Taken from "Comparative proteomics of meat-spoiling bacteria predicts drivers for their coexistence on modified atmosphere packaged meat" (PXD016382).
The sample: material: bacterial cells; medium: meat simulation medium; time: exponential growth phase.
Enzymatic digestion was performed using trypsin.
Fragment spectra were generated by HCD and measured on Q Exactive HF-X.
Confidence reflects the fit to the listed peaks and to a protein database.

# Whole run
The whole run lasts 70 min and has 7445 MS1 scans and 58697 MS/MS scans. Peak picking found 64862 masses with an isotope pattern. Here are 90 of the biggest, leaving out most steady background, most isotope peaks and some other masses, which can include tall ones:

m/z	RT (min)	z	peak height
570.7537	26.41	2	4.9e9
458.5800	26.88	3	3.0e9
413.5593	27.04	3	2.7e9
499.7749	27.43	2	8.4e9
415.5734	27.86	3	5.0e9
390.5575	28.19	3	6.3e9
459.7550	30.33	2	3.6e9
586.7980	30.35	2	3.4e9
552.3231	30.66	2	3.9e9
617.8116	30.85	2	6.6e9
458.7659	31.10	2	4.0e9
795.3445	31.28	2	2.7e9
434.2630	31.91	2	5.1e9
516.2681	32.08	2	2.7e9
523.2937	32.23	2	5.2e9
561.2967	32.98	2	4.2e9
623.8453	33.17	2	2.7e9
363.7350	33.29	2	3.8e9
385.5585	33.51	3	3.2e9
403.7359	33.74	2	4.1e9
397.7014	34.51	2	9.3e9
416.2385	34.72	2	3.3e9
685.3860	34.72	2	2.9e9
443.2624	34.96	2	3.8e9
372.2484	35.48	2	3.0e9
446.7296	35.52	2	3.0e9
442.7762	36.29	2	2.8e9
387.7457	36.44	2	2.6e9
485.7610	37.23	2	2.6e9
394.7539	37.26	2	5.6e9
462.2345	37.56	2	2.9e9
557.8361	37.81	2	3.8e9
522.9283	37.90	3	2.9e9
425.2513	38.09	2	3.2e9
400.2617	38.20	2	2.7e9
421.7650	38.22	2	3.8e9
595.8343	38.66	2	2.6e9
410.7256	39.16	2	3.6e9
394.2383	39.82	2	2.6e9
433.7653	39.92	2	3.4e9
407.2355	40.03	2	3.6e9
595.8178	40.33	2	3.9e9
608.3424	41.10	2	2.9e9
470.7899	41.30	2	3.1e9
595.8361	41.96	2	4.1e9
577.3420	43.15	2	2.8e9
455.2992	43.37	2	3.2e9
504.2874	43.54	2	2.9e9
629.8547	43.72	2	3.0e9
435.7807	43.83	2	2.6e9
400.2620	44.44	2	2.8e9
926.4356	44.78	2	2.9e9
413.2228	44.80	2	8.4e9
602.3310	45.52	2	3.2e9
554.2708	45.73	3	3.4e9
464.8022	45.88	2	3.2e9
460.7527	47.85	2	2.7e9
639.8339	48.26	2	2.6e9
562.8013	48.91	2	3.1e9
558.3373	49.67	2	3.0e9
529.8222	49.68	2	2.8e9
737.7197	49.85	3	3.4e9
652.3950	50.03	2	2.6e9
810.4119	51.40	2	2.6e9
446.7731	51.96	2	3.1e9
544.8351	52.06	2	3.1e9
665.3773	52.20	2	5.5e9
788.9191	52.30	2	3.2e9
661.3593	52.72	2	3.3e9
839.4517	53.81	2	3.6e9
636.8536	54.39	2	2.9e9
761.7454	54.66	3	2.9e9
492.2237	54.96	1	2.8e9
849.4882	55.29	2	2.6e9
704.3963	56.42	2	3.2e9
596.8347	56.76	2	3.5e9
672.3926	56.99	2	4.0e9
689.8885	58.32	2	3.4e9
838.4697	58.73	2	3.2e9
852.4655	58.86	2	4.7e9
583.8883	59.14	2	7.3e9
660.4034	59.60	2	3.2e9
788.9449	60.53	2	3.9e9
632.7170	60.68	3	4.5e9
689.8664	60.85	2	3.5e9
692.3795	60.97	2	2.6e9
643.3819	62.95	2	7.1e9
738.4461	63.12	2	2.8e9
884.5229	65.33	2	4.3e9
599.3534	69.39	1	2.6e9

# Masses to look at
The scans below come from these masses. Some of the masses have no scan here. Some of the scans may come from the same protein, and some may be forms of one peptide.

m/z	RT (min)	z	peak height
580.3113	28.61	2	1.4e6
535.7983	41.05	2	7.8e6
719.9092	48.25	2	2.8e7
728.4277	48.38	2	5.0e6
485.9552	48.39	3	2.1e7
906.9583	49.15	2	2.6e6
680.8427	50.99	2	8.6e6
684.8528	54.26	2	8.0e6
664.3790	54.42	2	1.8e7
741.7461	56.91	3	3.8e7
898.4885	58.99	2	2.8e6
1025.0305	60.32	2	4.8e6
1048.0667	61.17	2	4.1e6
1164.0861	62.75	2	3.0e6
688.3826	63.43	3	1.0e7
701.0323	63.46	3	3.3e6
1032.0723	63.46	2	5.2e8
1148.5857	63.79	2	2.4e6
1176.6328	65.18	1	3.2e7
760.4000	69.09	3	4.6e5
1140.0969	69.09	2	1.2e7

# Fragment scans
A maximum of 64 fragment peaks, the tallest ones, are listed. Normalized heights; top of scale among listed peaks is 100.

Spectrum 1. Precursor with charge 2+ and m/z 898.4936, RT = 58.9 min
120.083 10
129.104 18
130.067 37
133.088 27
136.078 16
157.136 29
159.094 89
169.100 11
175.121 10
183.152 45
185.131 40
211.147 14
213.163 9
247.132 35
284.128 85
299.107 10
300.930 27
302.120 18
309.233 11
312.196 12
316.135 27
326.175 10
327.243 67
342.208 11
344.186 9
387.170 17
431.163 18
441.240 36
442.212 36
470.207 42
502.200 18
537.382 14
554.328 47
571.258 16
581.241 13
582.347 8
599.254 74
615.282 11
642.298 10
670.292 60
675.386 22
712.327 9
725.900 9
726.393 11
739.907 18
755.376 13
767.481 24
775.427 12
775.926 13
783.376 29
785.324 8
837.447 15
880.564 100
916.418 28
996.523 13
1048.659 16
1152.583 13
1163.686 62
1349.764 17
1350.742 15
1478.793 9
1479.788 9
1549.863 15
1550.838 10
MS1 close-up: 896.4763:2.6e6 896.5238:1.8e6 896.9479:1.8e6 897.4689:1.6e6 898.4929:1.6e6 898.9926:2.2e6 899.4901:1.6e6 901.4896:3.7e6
Interpreted peaks: y_2 (247.132); y_8 (916.418); b_3 (327.243); b_5 (537.382); b_7 (767.481); b_8 (880.564); b_10 (1048.659); b_11 (1163.686); b_11 2+ (582.347); b_12 (1349.764); b_12 2+ (675.386); b_13 (1478.793); b_13 2+ (739.907); b_14 (1549.863); b_14 2+ (775.427); y_5-H2O (615.282); b_2-NH3 (211.147); b_3-H2O (309.233); internal PAD (284.128); internal PIT (312.196); internal ITE-H2O (326.175); internal ITE (344.186); internal WEA (387.170); internal DWE (431.163); internal PITE (441.240); internal PADW (470.207); internal ADWE (502.200); internal PITEI (554.328); internal PADWE (599.254); internal PADWEA (670.292); immonium W (159.094); b_14 2+ 13C (775.926); b_13 13C (1479.788)
Ranked matches:
- KVVPITEIPADWEALD, probability 0.99

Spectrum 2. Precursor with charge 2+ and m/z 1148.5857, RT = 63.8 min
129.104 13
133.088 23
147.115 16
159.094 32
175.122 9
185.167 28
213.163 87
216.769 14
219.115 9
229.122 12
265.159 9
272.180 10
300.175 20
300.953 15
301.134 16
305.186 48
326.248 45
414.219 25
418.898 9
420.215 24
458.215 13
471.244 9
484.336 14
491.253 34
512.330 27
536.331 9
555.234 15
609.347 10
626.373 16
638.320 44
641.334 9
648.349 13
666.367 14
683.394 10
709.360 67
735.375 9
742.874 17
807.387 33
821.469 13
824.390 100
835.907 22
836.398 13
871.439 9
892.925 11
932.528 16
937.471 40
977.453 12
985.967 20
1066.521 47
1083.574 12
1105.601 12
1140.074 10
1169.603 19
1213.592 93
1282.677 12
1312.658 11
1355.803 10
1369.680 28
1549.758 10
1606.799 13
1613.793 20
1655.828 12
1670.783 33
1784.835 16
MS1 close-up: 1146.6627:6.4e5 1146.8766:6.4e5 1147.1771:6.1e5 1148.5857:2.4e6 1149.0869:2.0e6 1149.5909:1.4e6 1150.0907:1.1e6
Interpreted peaks: y_1 (147.115); y_3 (305.186); y_4 (420.215); y_5 (491.253); y_6 (638.320); y_7 (709.360); y_8 (824.390); y_9 (937.471); y_10 (1066.521); y_11 (1213.592); y_12 (1312.658); y_13 (1369.680); y_15 (1613.793); y_15 2+ (807.387); y_16 (1670.783); y_16 2+ (835.907); y_17 (1784.835); y_17 2+ (892.925); y_18 2+ (985.967); b_2 (213.163); b_3 (326.248); b_4 (512.330); b_5 (626.373); b_6 (683.394); b_10 (1083.574); y_1-H2O (129.104); y_16-CH4SO (1606.799); y_18-NH3 2+ (977.453); b_5-NH3 (609.347); b_6-NH3 (666.367); a_2 (185.167); a_4 (484.336); parent-NH3 2+ (1140.074); internal AF (219.115); internal LN[+0.9840] (229.122); internal IW-CO (272.180); internal IW (300.175); internal WN (301.134); internal IWN (414.219); internal IWNG (471.244); immonium W (159.094)
Ranked matches:
- LVIWNGPM[+15.9949]GVFELN[+0.9840]AFADGTK, probability 0.98

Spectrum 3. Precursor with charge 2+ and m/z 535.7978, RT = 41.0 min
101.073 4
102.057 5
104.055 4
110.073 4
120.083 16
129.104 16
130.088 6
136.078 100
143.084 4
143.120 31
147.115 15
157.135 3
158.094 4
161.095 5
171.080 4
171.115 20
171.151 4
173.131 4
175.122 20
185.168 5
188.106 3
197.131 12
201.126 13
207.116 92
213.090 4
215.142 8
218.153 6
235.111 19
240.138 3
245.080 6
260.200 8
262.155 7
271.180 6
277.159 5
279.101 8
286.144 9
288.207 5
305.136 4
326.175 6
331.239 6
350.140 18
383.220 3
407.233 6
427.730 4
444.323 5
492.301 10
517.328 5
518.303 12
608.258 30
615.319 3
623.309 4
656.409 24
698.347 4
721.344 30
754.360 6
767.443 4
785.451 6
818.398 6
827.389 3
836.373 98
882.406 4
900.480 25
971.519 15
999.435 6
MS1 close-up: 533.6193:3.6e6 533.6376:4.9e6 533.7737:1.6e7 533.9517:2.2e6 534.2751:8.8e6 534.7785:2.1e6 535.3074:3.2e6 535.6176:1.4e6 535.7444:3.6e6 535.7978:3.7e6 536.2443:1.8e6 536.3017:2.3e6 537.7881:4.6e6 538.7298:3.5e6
Interpreted peaks: y_1 (147.115); y_2 (218.153); y_3 (331.239); y_4 (444.323); y_6 (656.409); y_7 (785.451); y_8 (900.480); y_9 (971.519); b_2 (171.115); b_3 (286.144); y_1-H2O (129.104); y_1-NH3 (130.088); y_2-NH3 (201.126); y_7-H2O (767.443); a_2 (143.120); internal PDL (326.175); immonium E (102.057)
Ranked matches:
- VADEPDLLAK, probability 0.99

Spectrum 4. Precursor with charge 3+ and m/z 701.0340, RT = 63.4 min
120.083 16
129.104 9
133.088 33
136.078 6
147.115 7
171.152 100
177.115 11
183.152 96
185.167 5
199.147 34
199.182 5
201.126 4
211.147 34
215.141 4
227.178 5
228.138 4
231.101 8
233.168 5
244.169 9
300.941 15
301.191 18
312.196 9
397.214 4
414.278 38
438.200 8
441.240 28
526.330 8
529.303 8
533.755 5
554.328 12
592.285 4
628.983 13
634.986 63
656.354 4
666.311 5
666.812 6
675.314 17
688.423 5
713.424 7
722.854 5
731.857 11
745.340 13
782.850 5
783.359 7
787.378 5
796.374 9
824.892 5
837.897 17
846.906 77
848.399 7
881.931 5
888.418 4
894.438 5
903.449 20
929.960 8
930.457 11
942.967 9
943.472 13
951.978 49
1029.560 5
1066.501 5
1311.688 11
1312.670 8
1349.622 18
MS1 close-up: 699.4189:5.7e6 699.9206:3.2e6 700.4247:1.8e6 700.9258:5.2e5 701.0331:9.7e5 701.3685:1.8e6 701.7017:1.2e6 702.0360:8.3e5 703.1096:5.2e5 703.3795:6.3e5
Interpreted peaks: no assignments
Ranked matches: no confident match

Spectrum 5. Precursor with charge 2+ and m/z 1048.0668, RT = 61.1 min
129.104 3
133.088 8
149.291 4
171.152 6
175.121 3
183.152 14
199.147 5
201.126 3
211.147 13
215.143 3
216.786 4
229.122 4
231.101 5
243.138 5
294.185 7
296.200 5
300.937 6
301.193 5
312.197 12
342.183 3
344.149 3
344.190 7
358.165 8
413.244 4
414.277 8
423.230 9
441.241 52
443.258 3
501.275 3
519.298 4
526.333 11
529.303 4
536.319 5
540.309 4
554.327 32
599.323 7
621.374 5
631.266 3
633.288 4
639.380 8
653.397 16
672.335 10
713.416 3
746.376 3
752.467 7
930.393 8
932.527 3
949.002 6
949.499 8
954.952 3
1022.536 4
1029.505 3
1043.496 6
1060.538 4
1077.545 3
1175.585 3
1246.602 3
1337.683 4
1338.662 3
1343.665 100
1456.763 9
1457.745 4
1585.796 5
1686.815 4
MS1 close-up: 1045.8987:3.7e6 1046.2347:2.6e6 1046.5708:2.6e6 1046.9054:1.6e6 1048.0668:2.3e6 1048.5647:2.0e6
Interpreted peaks: y_3 (301.193); y_4 (414.277); y_5 (529.303); y_7 (713.416); y_9 (1060.538); y_10 (1175.585); y_11 (1246.602); y_12 (1343.665); y_12 2+ (672.335); y_13 (1456.763); y_14 (1585.796); y_15 (1686.815); y_17 2+ (949.002); b_2 (199.147); b_3 (296.200); b_6 (639.380); b_7 (752.467); y_1-H2O (129.104); b_6-H2O (621.374); a_2 (171.152); internal PIT-H2O (294.185); internal PIT (312.197); internal ALDI (413.244); internal PITE (441.241); internal PITEI (554.327); y_17 2+ 13C (949.499)
Ranked matches:
- VVPITEIPADW[+31.9898]EALDIGPK, probability 0.85

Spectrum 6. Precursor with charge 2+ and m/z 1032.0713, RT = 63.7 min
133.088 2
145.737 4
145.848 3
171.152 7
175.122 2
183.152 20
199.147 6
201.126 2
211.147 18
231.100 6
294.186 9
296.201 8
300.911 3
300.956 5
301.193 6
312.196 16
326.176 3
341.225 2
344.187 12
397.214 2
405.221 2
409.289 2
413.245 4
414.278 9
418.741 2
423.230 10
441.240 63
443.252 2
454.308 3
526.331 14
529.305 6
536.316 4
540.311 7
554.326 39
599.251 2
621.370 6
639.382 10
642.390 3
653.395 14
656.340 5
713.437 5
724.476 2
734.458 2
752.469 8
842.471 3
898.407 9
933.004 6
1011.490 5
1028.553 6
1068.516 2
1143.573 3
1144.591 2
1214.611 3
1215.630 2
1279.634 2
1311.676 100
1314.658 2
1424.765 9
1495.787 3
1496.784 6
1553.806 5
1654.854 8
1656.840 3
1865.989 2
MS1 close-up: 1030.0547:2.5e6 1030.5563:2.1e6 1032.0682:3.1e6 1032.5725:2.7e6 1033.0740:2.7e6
Compared with scan 5, this peptide measures about 31.99 Da lighter. Recurring here: that scan's b_2, b_3, b_6, b_7, y_3, y_4 and y_5. Shifted by that mass, divided by the ion's charge: scan 5's y_9 to 1028.553, y_10 to 1143.573, y_11 to 1214.611, y_12 to 1311.676, y_12 2+ to 656.340.
Interpreted peaks: y_3 (301.193); y_4 (414.278); y_5 (529.305); y_6 (642.390); y_7 (713.437); y_8 (842.471); y_9 (1028.553); y_10 (1143.573); y_11 (1214.611); y_12 (1311.676); y_12 2+ (656.340); y_13 (1424.765); y_14 (1553.806); y_15 (1654.854); y_17 2+ (933.004); b_2 (199.147); b_3 (296.201); b_4 (409.289); b_6 (639.382); b_7 (752.469); b_6-H2O (621.370); b_7-H2O (734.458); a_2 (171.152); internal PI-CO (183.152); internal PI (211.147); internal TE (231.100); internal PIT-H2O (294.186); internal PIT (312.196); internal ITE-H2O (326.176); internal ITE (344.187); internal IPAD (397.214); internal ALDI (413.245); internal PITE (441.240); internal PITEI (554.326); internal PADWE (599.251)
Ranked matches:
- VVPITEIPADWEALDIGPK, probability 0.99

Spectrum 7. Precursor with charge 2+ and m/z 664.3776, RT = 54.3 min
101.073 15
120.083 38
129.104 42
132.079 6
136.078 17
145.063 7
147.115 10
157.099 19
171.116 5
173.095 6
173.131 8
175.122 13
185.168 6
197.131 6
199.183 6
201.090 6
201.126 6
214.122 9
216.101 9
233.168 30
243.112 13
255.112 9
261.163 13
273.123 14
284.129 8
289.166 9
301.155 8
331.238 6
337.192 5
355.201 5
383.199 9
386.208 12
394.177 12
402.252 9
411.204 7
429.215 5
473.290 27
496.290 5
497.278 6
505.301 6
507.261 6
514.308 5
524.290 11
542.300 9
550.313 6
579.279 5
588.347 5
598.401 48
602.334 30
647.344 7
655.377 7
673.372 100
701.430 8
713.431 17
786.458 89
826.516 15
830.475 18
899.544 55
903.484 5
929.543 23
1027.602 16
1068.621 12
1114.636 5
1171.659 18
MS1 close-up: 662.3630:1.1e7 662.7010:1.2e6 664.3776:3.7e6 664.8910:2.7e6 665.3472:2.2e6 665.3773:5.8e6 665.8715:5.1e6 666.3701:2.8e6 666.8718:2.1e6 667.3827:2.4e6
Interpreted peaks: y_1 (175.122); y_2 (289.166); y_3 (402.252); y_4 (473.290); y_5 (602.334); y_6 (673.372); y_6 2+ (337.192); y_7 (786.458); y_8 (899.544); y_9 (1027.602); y_9 2+ (514.308); y_10 (1114.636); y_11 (1171.659); b_2 (157.099); b_3 (214.122); b_4 (301.155); b_5 (429.215); b_6 (542.300); y_9-H2O 2+ (505.301); b_5-H2O (411.204); b_6-H2O (524.290); a_2 (129.104); internal GS (145.063); internal SQ (216.101); internal GSQ-H2O (255.112); internal GSQ (273.123); internal GSQL (386.208); immonium Q (101.073)
Ranked matches:
- GVGSQLIAEALNR, probability 0.99
Looks chimeric with: EATVVELNDLVK/2 at m/z 665.38, with y_1 (147.115); b_2 (201.090); y_5 (588.347); y_6 (701.430); y_7 (830.475); y_8 (929.543)

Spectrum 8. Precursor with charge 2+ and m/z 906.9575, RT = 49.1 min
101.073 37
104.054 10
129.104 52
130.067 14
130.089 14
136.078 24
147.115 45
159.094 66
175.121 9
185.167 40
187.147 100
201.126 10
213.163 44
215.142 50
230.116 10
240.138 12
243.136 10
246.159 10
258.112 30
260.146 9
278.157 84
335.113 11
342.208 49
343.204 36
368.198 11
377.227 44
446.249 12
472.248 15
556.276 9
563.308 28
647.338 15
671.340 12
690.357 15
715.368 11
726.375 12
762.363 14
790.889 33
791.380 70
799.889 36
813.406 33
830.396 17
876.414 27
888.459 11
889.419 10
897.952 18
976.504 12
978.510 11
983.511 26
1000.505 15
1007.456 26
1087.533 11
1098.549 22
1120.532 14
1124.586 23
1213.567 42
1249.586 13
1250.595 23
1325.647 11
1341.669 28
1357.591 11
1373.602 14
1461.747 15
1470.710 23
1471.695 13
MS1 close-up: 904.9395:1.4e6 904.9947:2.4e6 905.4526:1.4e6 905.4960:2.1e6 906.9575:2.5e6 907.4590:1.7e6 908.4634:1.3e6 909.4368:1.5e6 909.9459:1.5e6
Interpreted peaks: y_1 (147.115); y_2 (278.157); y_3 (377.227); y_4 (563.308); y_5 (726.375); y_6 (813.406); y_8 (983.511); y_9 (1098.549); y_10 (1213.567); y_11 (1341.669); y_11 2+ (671.340); y_12 (1470.710); y_13 2+ (799.889); b_2 (215.142); b_3 (343.204); b_4 (472.248); b_6 (715.368); b_7 (830.396); b_9 (1000.505); b_10 (1087.533); b_11 (1250.595); y_1-H2O (129.104); y_1-NH3 (130.089); y_2-H2O (260.146); y_13-H2O 2+ (790.889); y_13-NH3 2+ (791.380); a_2 (187.147); parent-H2O 2+ (897.952); internal IS (201.126); internal QE-CO (230.116); internal QE (258.112); immonium Q (101.073); immonium M (104.054); immonium Y (136.078); immonium W (159.094)
Ranked matches:
- TIQEKDDGISYWVMK, probability 0.99

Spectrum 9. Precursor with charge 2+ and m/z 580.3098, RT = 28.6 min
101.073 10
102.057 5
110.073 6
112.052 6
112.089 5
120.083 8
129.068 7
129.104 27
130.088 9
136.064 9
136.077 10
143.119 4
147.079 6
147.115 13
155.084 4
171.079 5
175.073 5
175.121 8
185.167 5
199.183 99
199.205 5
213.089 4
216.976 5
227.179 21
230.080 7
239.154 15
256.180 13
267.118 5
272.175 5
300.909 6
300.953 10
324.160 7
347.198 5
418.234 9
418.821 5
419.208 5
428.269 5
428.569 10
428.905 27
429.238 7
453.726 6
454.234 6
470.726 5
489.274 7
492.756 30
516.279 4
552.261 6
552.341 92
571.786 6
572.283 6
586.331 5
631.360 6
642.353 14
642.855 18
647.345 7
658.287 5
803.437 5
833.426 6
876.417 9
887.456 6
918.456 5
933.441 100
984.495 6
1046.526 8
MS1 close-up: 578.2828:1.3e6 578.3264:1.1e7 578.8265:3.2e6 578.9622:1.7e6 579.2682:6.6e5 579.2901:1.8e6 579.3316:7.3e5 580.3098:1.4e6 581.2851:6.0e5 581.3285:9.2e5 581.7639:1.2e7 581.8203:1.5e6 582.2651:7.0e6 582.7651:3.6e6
Interpreted peaks: y_1 (147.115); y_3 (347.198); y_4 (418.234); y_5 (489.274); y_7 (647.345); y_10 (876.417); y_11 (933.441); y_12 (1046.526); b_2 (227.179); y_1-H2O (129.104); y_1-NH3 (130.088); a_2 (199.183); internal GGD (230.080); immonium E (102.057)
Ranked matches:
- IIGGGDSAAAAEK, probability 0.99

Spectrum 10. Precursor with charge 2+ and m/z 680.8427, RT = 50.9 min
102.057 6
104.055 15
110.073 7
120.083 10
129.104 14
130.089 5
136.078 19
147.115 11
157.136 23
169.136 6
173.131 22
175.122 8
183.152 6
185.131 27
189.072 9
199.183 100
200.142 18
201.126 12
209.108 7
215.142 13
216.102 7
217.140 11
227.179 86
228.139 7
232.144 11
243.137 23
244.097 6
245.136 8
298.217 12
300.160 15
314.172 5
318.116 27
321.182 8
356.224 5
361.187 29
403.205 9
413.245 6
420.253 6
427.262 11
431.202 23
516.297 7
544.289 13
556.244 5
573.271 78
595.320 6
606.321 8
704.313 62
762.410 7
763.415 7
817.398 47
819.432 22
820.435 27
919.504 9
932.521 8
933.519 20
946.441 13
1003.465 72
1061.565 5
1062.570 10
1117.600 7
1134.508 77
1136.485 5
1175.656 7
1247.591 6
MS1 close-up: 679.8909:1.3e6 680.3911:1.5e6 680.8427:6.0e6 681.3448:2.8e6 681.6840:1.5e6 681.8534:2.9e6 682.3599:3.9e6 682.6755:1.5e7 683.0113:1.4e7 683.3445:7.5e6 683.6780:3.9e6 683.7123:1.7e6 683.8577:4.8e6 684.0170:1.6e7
Interpreted peaks: y_1 (175.122); y_2 (232.144); y_3 (361.187); y_5 (573.271); y_6 (704.313); y_7 (817.398); y_8 (946.441); y_9 (1003.465); y_10 (1134.508); y_11 (1247.591); b_2 (227.179); b_5 (544.289); y_5-NH3 (556.244); a_2 (199.183); internal MG (189.072); internal EI-CO (215.142); internal LM-CO (217.140); internal EI (243.137); internal LM (245.136); internal GEI (300.160); internal MGE (318.116); internal LMGE (431.202); immonium E (102.057); immonium M (104.055)
Ranked matches:
- ILMGEIMPDEGR, probability 0.99
Looks chimeric with: AILELGGVADVSSK/2 at m/z 679.89, with y_1 (147.115); b_2 (185.131); b_3 (298.217); y_3 (321.182); y_4 (420.253); b_4 (427.262); y_6 (606.321); y_8 (762.410); y_9 (819.432); y_10 (932.521); y_11 (1061.565)

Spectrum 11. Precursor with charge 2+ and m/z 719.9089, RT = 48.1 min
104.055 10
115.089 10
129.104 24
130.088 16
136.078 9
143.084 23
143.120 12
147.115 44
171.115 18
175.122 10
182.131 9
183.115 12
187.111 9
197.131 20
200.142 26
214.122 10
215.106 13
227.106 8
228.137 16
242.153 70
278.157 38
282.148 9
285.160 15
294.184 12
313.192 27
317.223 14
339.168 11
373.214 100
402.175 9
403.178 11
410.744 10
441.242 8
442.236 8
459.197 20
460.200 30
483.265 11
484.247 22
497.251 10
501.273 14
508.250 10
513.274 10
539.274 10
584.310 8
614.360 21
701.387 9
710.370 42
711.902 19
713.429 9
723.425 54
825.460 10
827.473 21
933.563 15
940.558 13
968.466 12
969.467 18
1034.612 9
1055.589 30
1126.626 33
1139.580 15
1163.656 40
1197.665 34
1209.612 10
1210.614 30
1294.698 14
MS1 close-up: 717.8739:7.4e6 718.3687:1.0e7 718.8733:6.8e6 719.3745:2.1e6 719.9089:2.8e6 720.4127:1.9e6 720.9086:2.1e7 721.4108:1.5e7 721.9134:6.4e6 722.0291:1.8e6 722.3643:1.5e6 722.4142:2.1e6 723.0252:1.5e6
Interpreted peaks: y_1 (147.115); y_3 (373.214); y_4 (501.273); y_5 (614.360); y_6 (713.429); y_7 (827.473); y_8 (940.558); y_9 (1055.589); y_10 (1126.626); y_11 (1197.665); b_2 (143.084); b_3 (242.153); b_4 (313.192); b_9 (825.460); b_12 (1163.656); y_1-H2O (129.104); y_1-NH3 (130.088); y_4-H2O (483.265); y_4-NH3 (484.247); a_2 (115.089); internal AV-CO (143.120); internal AV (171.115); internal LN-CO (200.142); internal NV (214.122); internal PE (227.106); internal LN (228.137); internal DLNV (442.236)
Ranked matches:
- AAVAADLNVLQPEK, probability 0.99

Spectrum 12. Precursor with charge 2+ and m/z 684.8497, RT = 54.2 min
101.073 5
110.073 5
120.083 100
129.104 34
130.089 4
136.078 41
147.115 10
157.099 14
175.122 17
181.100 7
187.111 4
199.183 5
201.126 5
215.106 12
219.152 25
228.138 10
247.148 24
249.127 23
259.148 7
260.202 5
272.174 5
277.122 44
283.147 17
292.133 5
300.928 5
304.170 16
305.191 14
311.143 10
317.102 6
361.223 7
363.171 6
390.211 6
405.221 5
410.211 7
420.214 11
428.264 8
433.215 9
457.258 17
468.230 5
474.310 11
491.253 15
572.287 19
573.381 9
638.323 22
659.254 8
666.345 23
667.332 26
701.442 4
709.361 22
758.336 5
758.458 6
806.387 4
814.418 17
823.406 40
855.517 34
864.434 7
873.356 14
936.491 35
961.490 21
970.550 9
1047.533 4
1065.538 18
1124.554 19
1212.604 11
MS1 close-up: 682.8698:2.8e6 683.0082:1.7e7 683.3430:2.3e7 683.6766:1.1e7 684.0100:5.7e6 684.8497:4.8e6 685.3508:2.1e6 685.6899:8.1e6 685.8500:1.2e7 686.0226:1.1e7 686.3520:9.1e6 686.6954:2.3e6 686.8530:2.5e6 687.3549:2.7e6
Relative to scan 2, this peptide measures about 927.47 Da lighter. The peaks in common include that scan's y_1, y_4, y_5, y_6 and y_7.
Interpreted peaks: y_1 (147.115); y_4 (420.214); y_5 (491.253); y_6 (638.323); y_7 (709.361); y_8 (823.406); y_9 (936.491); y_10 (1065.538); y_11 (1212.604); b_2 (157.099); b_3 (304.170); b_4 (433.215); y_1-NH3 (130.089); y_8-NH3 (806.387); y_10-H2O (1047.533); a_2 (129.104); a_4 (405.221); internal FEL (390.211); immonium F (120.083)
Ranked matches:
- GVFELNAFADGTK, probability 0.99

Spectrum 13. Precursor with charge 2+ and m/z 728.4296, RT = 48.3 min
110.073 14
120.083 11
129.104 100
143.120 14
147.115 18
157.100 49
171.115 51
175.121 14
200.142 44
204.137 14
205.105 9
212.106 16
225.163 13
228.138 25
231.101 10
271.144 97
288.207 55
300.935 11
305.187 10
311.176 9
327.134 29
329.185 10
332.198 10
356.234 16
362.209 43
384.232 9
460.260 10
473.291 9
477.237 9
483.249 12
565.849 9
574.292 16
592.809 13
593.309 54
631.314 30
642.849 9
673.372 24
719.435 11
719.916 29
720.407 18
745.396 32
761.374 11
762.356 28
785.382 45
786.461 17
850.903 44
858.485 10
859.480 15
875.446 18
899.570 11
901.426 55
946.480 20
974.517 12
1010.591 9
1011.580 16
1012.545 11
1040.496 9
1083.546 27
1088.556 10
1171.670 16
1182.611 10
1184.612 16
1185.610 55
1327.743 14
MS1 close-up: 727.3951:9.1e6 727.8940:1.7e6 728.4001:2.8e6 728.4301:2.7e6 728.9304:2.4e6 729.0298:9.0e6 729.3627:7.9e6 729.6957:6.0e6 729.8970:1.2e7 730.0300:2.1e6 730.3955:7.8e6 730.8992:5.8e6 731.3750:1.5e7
Against scan 7, the neutral mass is about 128.10 Da heavier. The peaks in common include that scan's y_1, y_4, y_6, y_7 and y_11.
Interpreted peaks: y_1 (175.121); y_4 (473.291); y_6 (673.372); y_7 (786.461); y_11 (1171.670); y_13 (1327.743); y_9-NH3 (1010.591); parent-NH3 2+ (719.916)
Ranked matches:
- KGVGSQLIAEALNR, probability 0.90
Looks chimeric with: VAVPNDIGIDGDIR/2 at m/z 727.40, with b_2 (171.115); y_2 (288.207); y_4 (460.260); y_7 (745.396); y_8 (858.485); y_11 (1184.612)

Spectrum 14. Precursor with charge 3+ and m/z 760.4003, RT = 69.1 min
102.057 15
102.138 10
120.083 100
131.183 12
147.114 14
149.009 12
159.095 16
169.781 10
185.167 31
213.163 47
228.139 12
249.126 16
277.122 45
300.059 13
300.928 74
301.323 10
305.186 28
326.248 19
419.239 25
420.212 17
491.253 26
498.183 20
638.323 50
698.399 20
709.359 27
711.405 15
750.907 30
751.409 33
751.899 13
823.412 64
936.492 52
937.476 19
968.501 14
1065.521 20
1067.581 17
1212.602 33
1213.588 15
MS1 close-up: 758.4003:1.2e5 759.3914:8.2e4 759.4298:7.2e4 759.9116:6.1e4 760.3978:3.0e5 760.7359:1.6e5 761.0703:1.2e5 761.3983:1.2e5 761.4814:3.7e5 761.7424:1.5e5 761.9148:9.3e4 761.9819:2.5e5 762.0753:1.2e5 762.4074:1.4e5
Compared with scan 12, this peptide measures about 910.49 Da heavier. Shared peaks include that scan's y_4, y_5, y_6, y_7, y_8, y_9, y_10 and y_11. Shifted by that mass: that scan's b_2 to 1067.581 (b_10 here).
Interpreted peaks: y_1 (147.114); y_3 (305.186); y_4 (420.212); y_5 (491.253); y_6 (638.323); y_7 (709.359); y_8 (823.412); y_9 (936.492); y_10 (1065.521); y_11 (1212.602); b_2 (213.163); b_3 (326.248); b_9 (968.501); b_10 (1067.581); a_2 (185.167); internal LN (228.139); internal FE-CO (249.126); internal FE (277.122); immonium E (102.057); immonium F (120.083); immonium W (159.095)
Ranked matches:
- LVIWNGPMGVFELNAFADGTK, probability 0.99

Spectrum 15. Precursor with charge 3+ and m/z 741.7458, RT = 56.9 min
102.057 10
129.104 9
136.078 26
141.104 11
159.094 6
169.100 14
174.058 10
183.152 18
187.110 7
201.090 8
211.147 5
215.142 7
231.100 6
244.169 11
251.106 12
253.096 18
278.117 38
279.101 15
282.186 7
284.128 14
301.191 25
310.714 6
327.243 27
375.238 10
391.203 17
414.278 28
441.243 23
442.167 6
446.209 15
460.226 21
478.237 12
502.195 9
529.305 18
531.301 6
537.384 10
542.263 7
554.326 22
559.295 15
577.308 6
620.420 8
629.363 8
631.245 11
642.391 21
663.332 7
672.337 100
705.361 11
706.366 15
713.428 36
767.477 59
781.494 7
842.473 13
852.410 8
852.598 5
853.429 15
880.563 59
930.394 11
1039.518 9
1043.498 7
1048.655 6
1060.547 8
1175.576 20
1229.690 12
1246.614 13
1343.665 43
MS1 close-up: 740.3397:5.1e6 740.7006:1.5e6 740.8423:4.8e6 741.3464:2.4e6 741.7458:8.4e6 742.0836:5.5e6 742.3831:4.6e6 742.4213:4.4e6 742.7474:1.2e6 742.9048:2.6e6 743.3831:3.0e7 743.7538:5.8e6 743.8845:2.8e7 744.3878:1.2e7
Relative to scan 5, this peptide measures about 128.10 Da heavier. The peaks in common include scan 5's y_4, y_5, y_7, y_9, y_10, y_11, y_12 and y_12 2+. Moved by the same mass: scan 5's b_2 to 327.243 (b_3 here), b_6 to 767.477 (b_7 here), b_7 to 880.563 (b_8 here).
Interpreted peaks: y_2 (244.169); y_3 (301.191); y_4 (414.278); y_5 (529.305); y_6 (642.391); y_7 (713.428); y_8 (842.473); y_9 (1060.547); y_10 (1175.576); y_11 (1246.614); y_12 (1343.665); y_12 2+ (672.337); b_3 (327.243); b_5 (537.384); b_7 (767.477); b_8 (880.563); b_10 (1048.655); y_1-H2O (129.104); y_12-H2O 2+ (663.332); b_2-NH3 (211.147); b_6-H2O (620.420); b_6-H2O 2+ (310.714); b_7-H2O 2+ (375.238); internal PA-CO (141.104); internal PA (169.100); internal EA (201.090); internal IT (215.142); internal TE (231.100); internal IPA (282.186); internal PAD (284.128); internal PITE (441.243); internal PITEI (554.326); internal PADW[+31.9898]E (631.245); immonium E (102.057); immonium W (159.094)
Ranked matches:
- KVVPITEIPADW[+31.9898]EALDIGPK, probability 0.90

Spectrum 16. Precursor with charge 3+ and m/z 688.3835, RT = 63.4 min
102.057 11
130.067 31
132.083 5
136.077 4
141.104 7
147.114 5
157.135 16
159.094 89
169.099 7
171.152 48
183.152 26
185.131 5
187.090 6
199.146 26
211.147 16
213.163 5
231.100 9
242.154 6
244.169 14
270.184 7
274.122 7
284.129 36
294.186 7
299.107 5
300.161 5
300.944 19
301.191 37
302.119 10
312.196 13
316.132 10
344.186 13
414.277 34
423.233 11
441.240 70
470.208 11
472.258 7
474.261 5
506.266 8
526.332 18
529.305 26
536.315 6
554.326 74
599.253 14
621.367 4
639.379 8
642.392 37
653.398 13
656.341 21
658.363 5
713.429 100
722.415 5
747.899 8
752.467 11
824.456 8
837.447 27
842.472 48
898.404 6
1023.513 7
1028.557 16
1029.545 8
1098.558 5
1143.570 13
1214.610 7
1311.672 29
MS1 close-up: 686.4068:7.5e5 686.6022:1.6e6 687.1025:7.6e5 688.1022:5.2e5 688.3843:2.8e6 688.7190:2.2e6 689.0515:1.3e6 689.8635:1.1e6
Same neutral mass as scan 6, in a different charge state and at about the same time. Recurring here: scan 6's y_5, y_6, y_7, y_8, y_9, y_11, y_12 and y_12 2+.
Interpreted peaks: y_1 (147.114); y_2 (244.169); y_3 (301.191); y_4 (414.277); y_5 (529.305); y_6 (642.392); y_7 (713.429); y_8 (842.472); y_9 (1028.557); y_11 (1214.610); y_12 (1311.672); y_12 2+ (656.341); b_2 (199.146); b_6 (639.379); b_7 (752.467); y_8-H2O (824.456); y_9-NH3 2+ (506.266); b_6-H2O (621.367); a_2 (171.152); internal PA-CO (141.104); internal AL-CO (157.135); internal PA (169.099); internal PI-CO (183.152); internal AL (185.131); internal PI (211.147); internal TE (231.100); internal DW-CO (274.122); internal PAD (284.129); internal PIT-H2O (294.186); internal ALD (300.161); internal DW (302.119); internal PIT (312.196); internal WE (316.132); internal ITE (344.186); internal PITE (441.240); internal PADW (470.208); internal PITEI (554.326); internal PADWE (599.253); immonium E (102.057); immonium W (159.094)
Ranked matches:
- VVPITEIPADWEALDIGPK, probability 0.99

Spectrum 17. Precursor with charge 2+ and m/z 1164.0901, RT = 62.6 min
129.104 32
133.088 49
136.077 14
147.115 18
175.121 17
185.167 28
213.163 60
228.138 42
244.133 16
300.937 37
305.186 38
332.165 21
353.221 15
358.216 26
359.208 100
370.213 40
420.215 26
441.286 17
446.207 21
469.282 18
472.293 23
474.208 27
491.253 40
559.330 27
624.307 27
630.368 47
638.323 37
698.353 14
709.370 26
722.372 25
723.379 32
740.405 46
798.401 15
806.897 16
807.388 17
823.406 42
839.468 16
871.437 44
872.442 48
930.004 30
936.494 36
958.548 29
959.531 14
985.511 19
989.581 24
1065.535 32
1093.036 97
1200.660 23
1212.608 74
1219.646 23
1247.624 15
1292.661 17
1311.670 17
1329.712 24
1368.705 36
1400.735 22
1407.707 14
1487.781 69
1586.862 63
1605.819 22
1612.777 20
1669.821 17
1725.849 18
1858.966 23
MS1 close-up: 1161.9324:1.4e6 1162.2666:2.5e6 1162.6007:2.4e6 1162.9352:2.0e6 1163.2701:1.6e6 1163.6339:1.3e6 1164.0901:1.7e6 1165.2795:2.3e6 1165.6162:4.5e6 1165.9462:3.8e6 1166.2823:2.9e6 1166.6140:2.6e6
Relative to scan 2, this peptide measures about 31.01 Da heavier. Shared peaks include scan 2's b_2, y_1, y_3, y_4, y_5 and y_6.
Interpreted peaks: y_1 (147.115); y_3 (305.186); y_4 (420.215); y_5 (491.253); y_6 (638.323); y_8 (823.406); y_9 (936.494); y_10 (1065.535); y_11 (1212.608); y_12 (1311.670); y_13 (1368.705); y_15 (1612.777); y_15 2+ (806.897); y_16 (1669.821); b_2 (213.163); y_1-H2O (129.104); y_16-CH4SO (1605.819); a_2 (185.167); internal IW[+31.9898]N (446.207)
Ranked matches:
- LVIW[+31.9898]NGPM[+15.9949]GVFELNAFADGTK, probability 0.85

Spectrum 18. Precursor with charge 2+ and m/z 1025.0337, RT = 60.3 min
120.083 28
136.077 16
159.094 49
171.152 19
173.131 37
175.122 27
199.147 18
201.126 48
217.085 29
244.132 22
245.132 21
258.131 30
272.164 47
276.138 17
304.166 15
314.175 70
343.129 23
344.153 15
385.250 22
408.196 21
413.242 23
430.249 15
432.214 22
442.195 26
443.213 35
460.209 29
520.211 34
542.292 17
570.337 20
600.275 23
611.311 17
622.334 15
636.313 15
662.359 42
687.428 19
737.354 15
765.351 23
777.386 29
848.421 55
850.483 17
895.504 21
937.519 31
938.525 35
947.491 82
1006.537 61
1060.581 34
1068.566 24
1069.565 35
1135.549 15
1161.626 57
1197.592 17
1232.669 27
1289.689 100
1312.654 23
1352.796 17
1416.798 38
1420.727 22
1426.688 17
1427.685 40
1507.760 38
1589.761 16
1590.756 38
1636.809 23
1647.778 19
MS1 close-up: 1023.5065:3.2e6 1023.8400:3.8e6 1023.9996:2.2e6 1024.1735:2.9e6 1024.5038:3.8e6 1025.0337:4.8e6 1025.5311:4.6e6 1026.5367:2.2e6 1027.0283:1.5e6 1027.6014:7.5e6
Interpreted peaks: y_2 (304.166); y_6 (662.359); y_7 (777.386); y_8 (848.421); y_9 (947.491); y_10 (1060.581); y_11 (1161.626); y_12 (1232.669); y_13 (1289.689); y_14 (1420.727); y_15 (1507.760); y_16 (1636.809); b_2 (199.147); b_3 (314.175); b_4 (413.242); b_5 (542.292); b_6-H2O (611.311); a_2 (171.152); a_4 (385.250)
Ranked matches:
- VVDVESMGATIVADSSALRE, probability 0.90
Looks chimeric with: TVAWYDNEMSYTAQLVR/2 at m/z 1024.00, with y_1 (175.122); b_2 (201.126); b_3 (272.164); y_6 (687.428); y_8 (937.519); y_9 (1068.566); y_12 (1426.688)

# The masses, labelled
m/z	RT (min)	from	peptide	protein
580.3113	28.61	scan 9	IIGGGDSAAAAEK	pgk
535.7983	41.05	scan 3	VADEPDLLAK	Putative ABC transporter, ATP-binding protein (A0A2X0S8J4)
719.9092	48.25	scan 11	AAVAADLNVLQPEK	fmt
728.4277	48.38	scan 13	KGVGSQLIAEALNR	N-acetyltransferase (A0A291KI78)
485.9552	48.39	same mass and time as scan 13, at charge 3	KGVGSQLIAEALNR	N-acetyltransferase (A0A291KI78)
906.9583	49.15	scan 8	TIQEKDDGISYWVMK	N-acetyltransferase (A0A291KI78)
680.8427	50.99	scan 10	ILMGEIMPDEGR	Putative ABC transporter, ATP-binding protein (A0A2X0S8J4)
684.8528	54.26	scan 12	GVFELNAFADGTK	pgk
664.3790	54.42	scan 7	GVGSQLIAEALNR	N-acetyltransferase (A0A291KI78)
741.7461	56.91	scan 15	KVVPITEIPADW[+31.9898]EALDIGPK	pgk
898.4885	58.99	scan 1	KVVPITEIPADWEALD	pgk
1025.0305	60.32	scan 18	VVDVESMGATIVADSSALRE	Putative ABC transporter, ATP-binding protein (A0A2X0S8J4)
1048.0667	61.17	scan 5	VVPITEIPADW[+31.9898]EALDIGPK	pgk
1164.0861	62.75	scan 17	LVIW[+31.9898]NGPM[+15.9949]GVFELNAFADGTK	pgk
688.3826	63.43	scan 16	VVPITEIPADWEALDIGPK	pgk
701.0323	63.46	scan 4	unknown	-
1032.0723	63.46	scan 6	VVPITEIPADWEALDIGPK	pgk
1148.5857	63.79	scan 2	LVIWNGPM[+15.9949]GVFELN[+0.9840]AFADGTK	pgk
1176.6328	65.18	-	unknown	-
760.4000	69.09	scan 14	LVIWNGPMGVFELNAFADGTK	pgk
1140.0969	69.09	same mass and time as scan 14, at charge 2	LVIWNGPMGVFELNAFADGTK	pgk

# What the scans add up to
- Scans 1, 2, 5, 6, 9, 12, 14, 15, 16 and 17: 6 peptides of Phosphoglycerate kinase (pgk, A0A1D2KJJ8). These scans cover residues 279-298, 312-332 and 346-358 of its 393 residues.
- Scans 3, 10 and 18: 3 peptides of Putative ABC transporter, ATP-binding protein (BTBSAS_20161, A0A2X0S8J4). These scans cover residues 48-59, 108-117 and 502-521 of its 521 residues.
- Scans 7, 8 and 13: 3 peptides of N-acetyltransferase (CNY62_09515, A0A291KI78). These scans cover residues 83-96 and 124-138 of its 141 residues.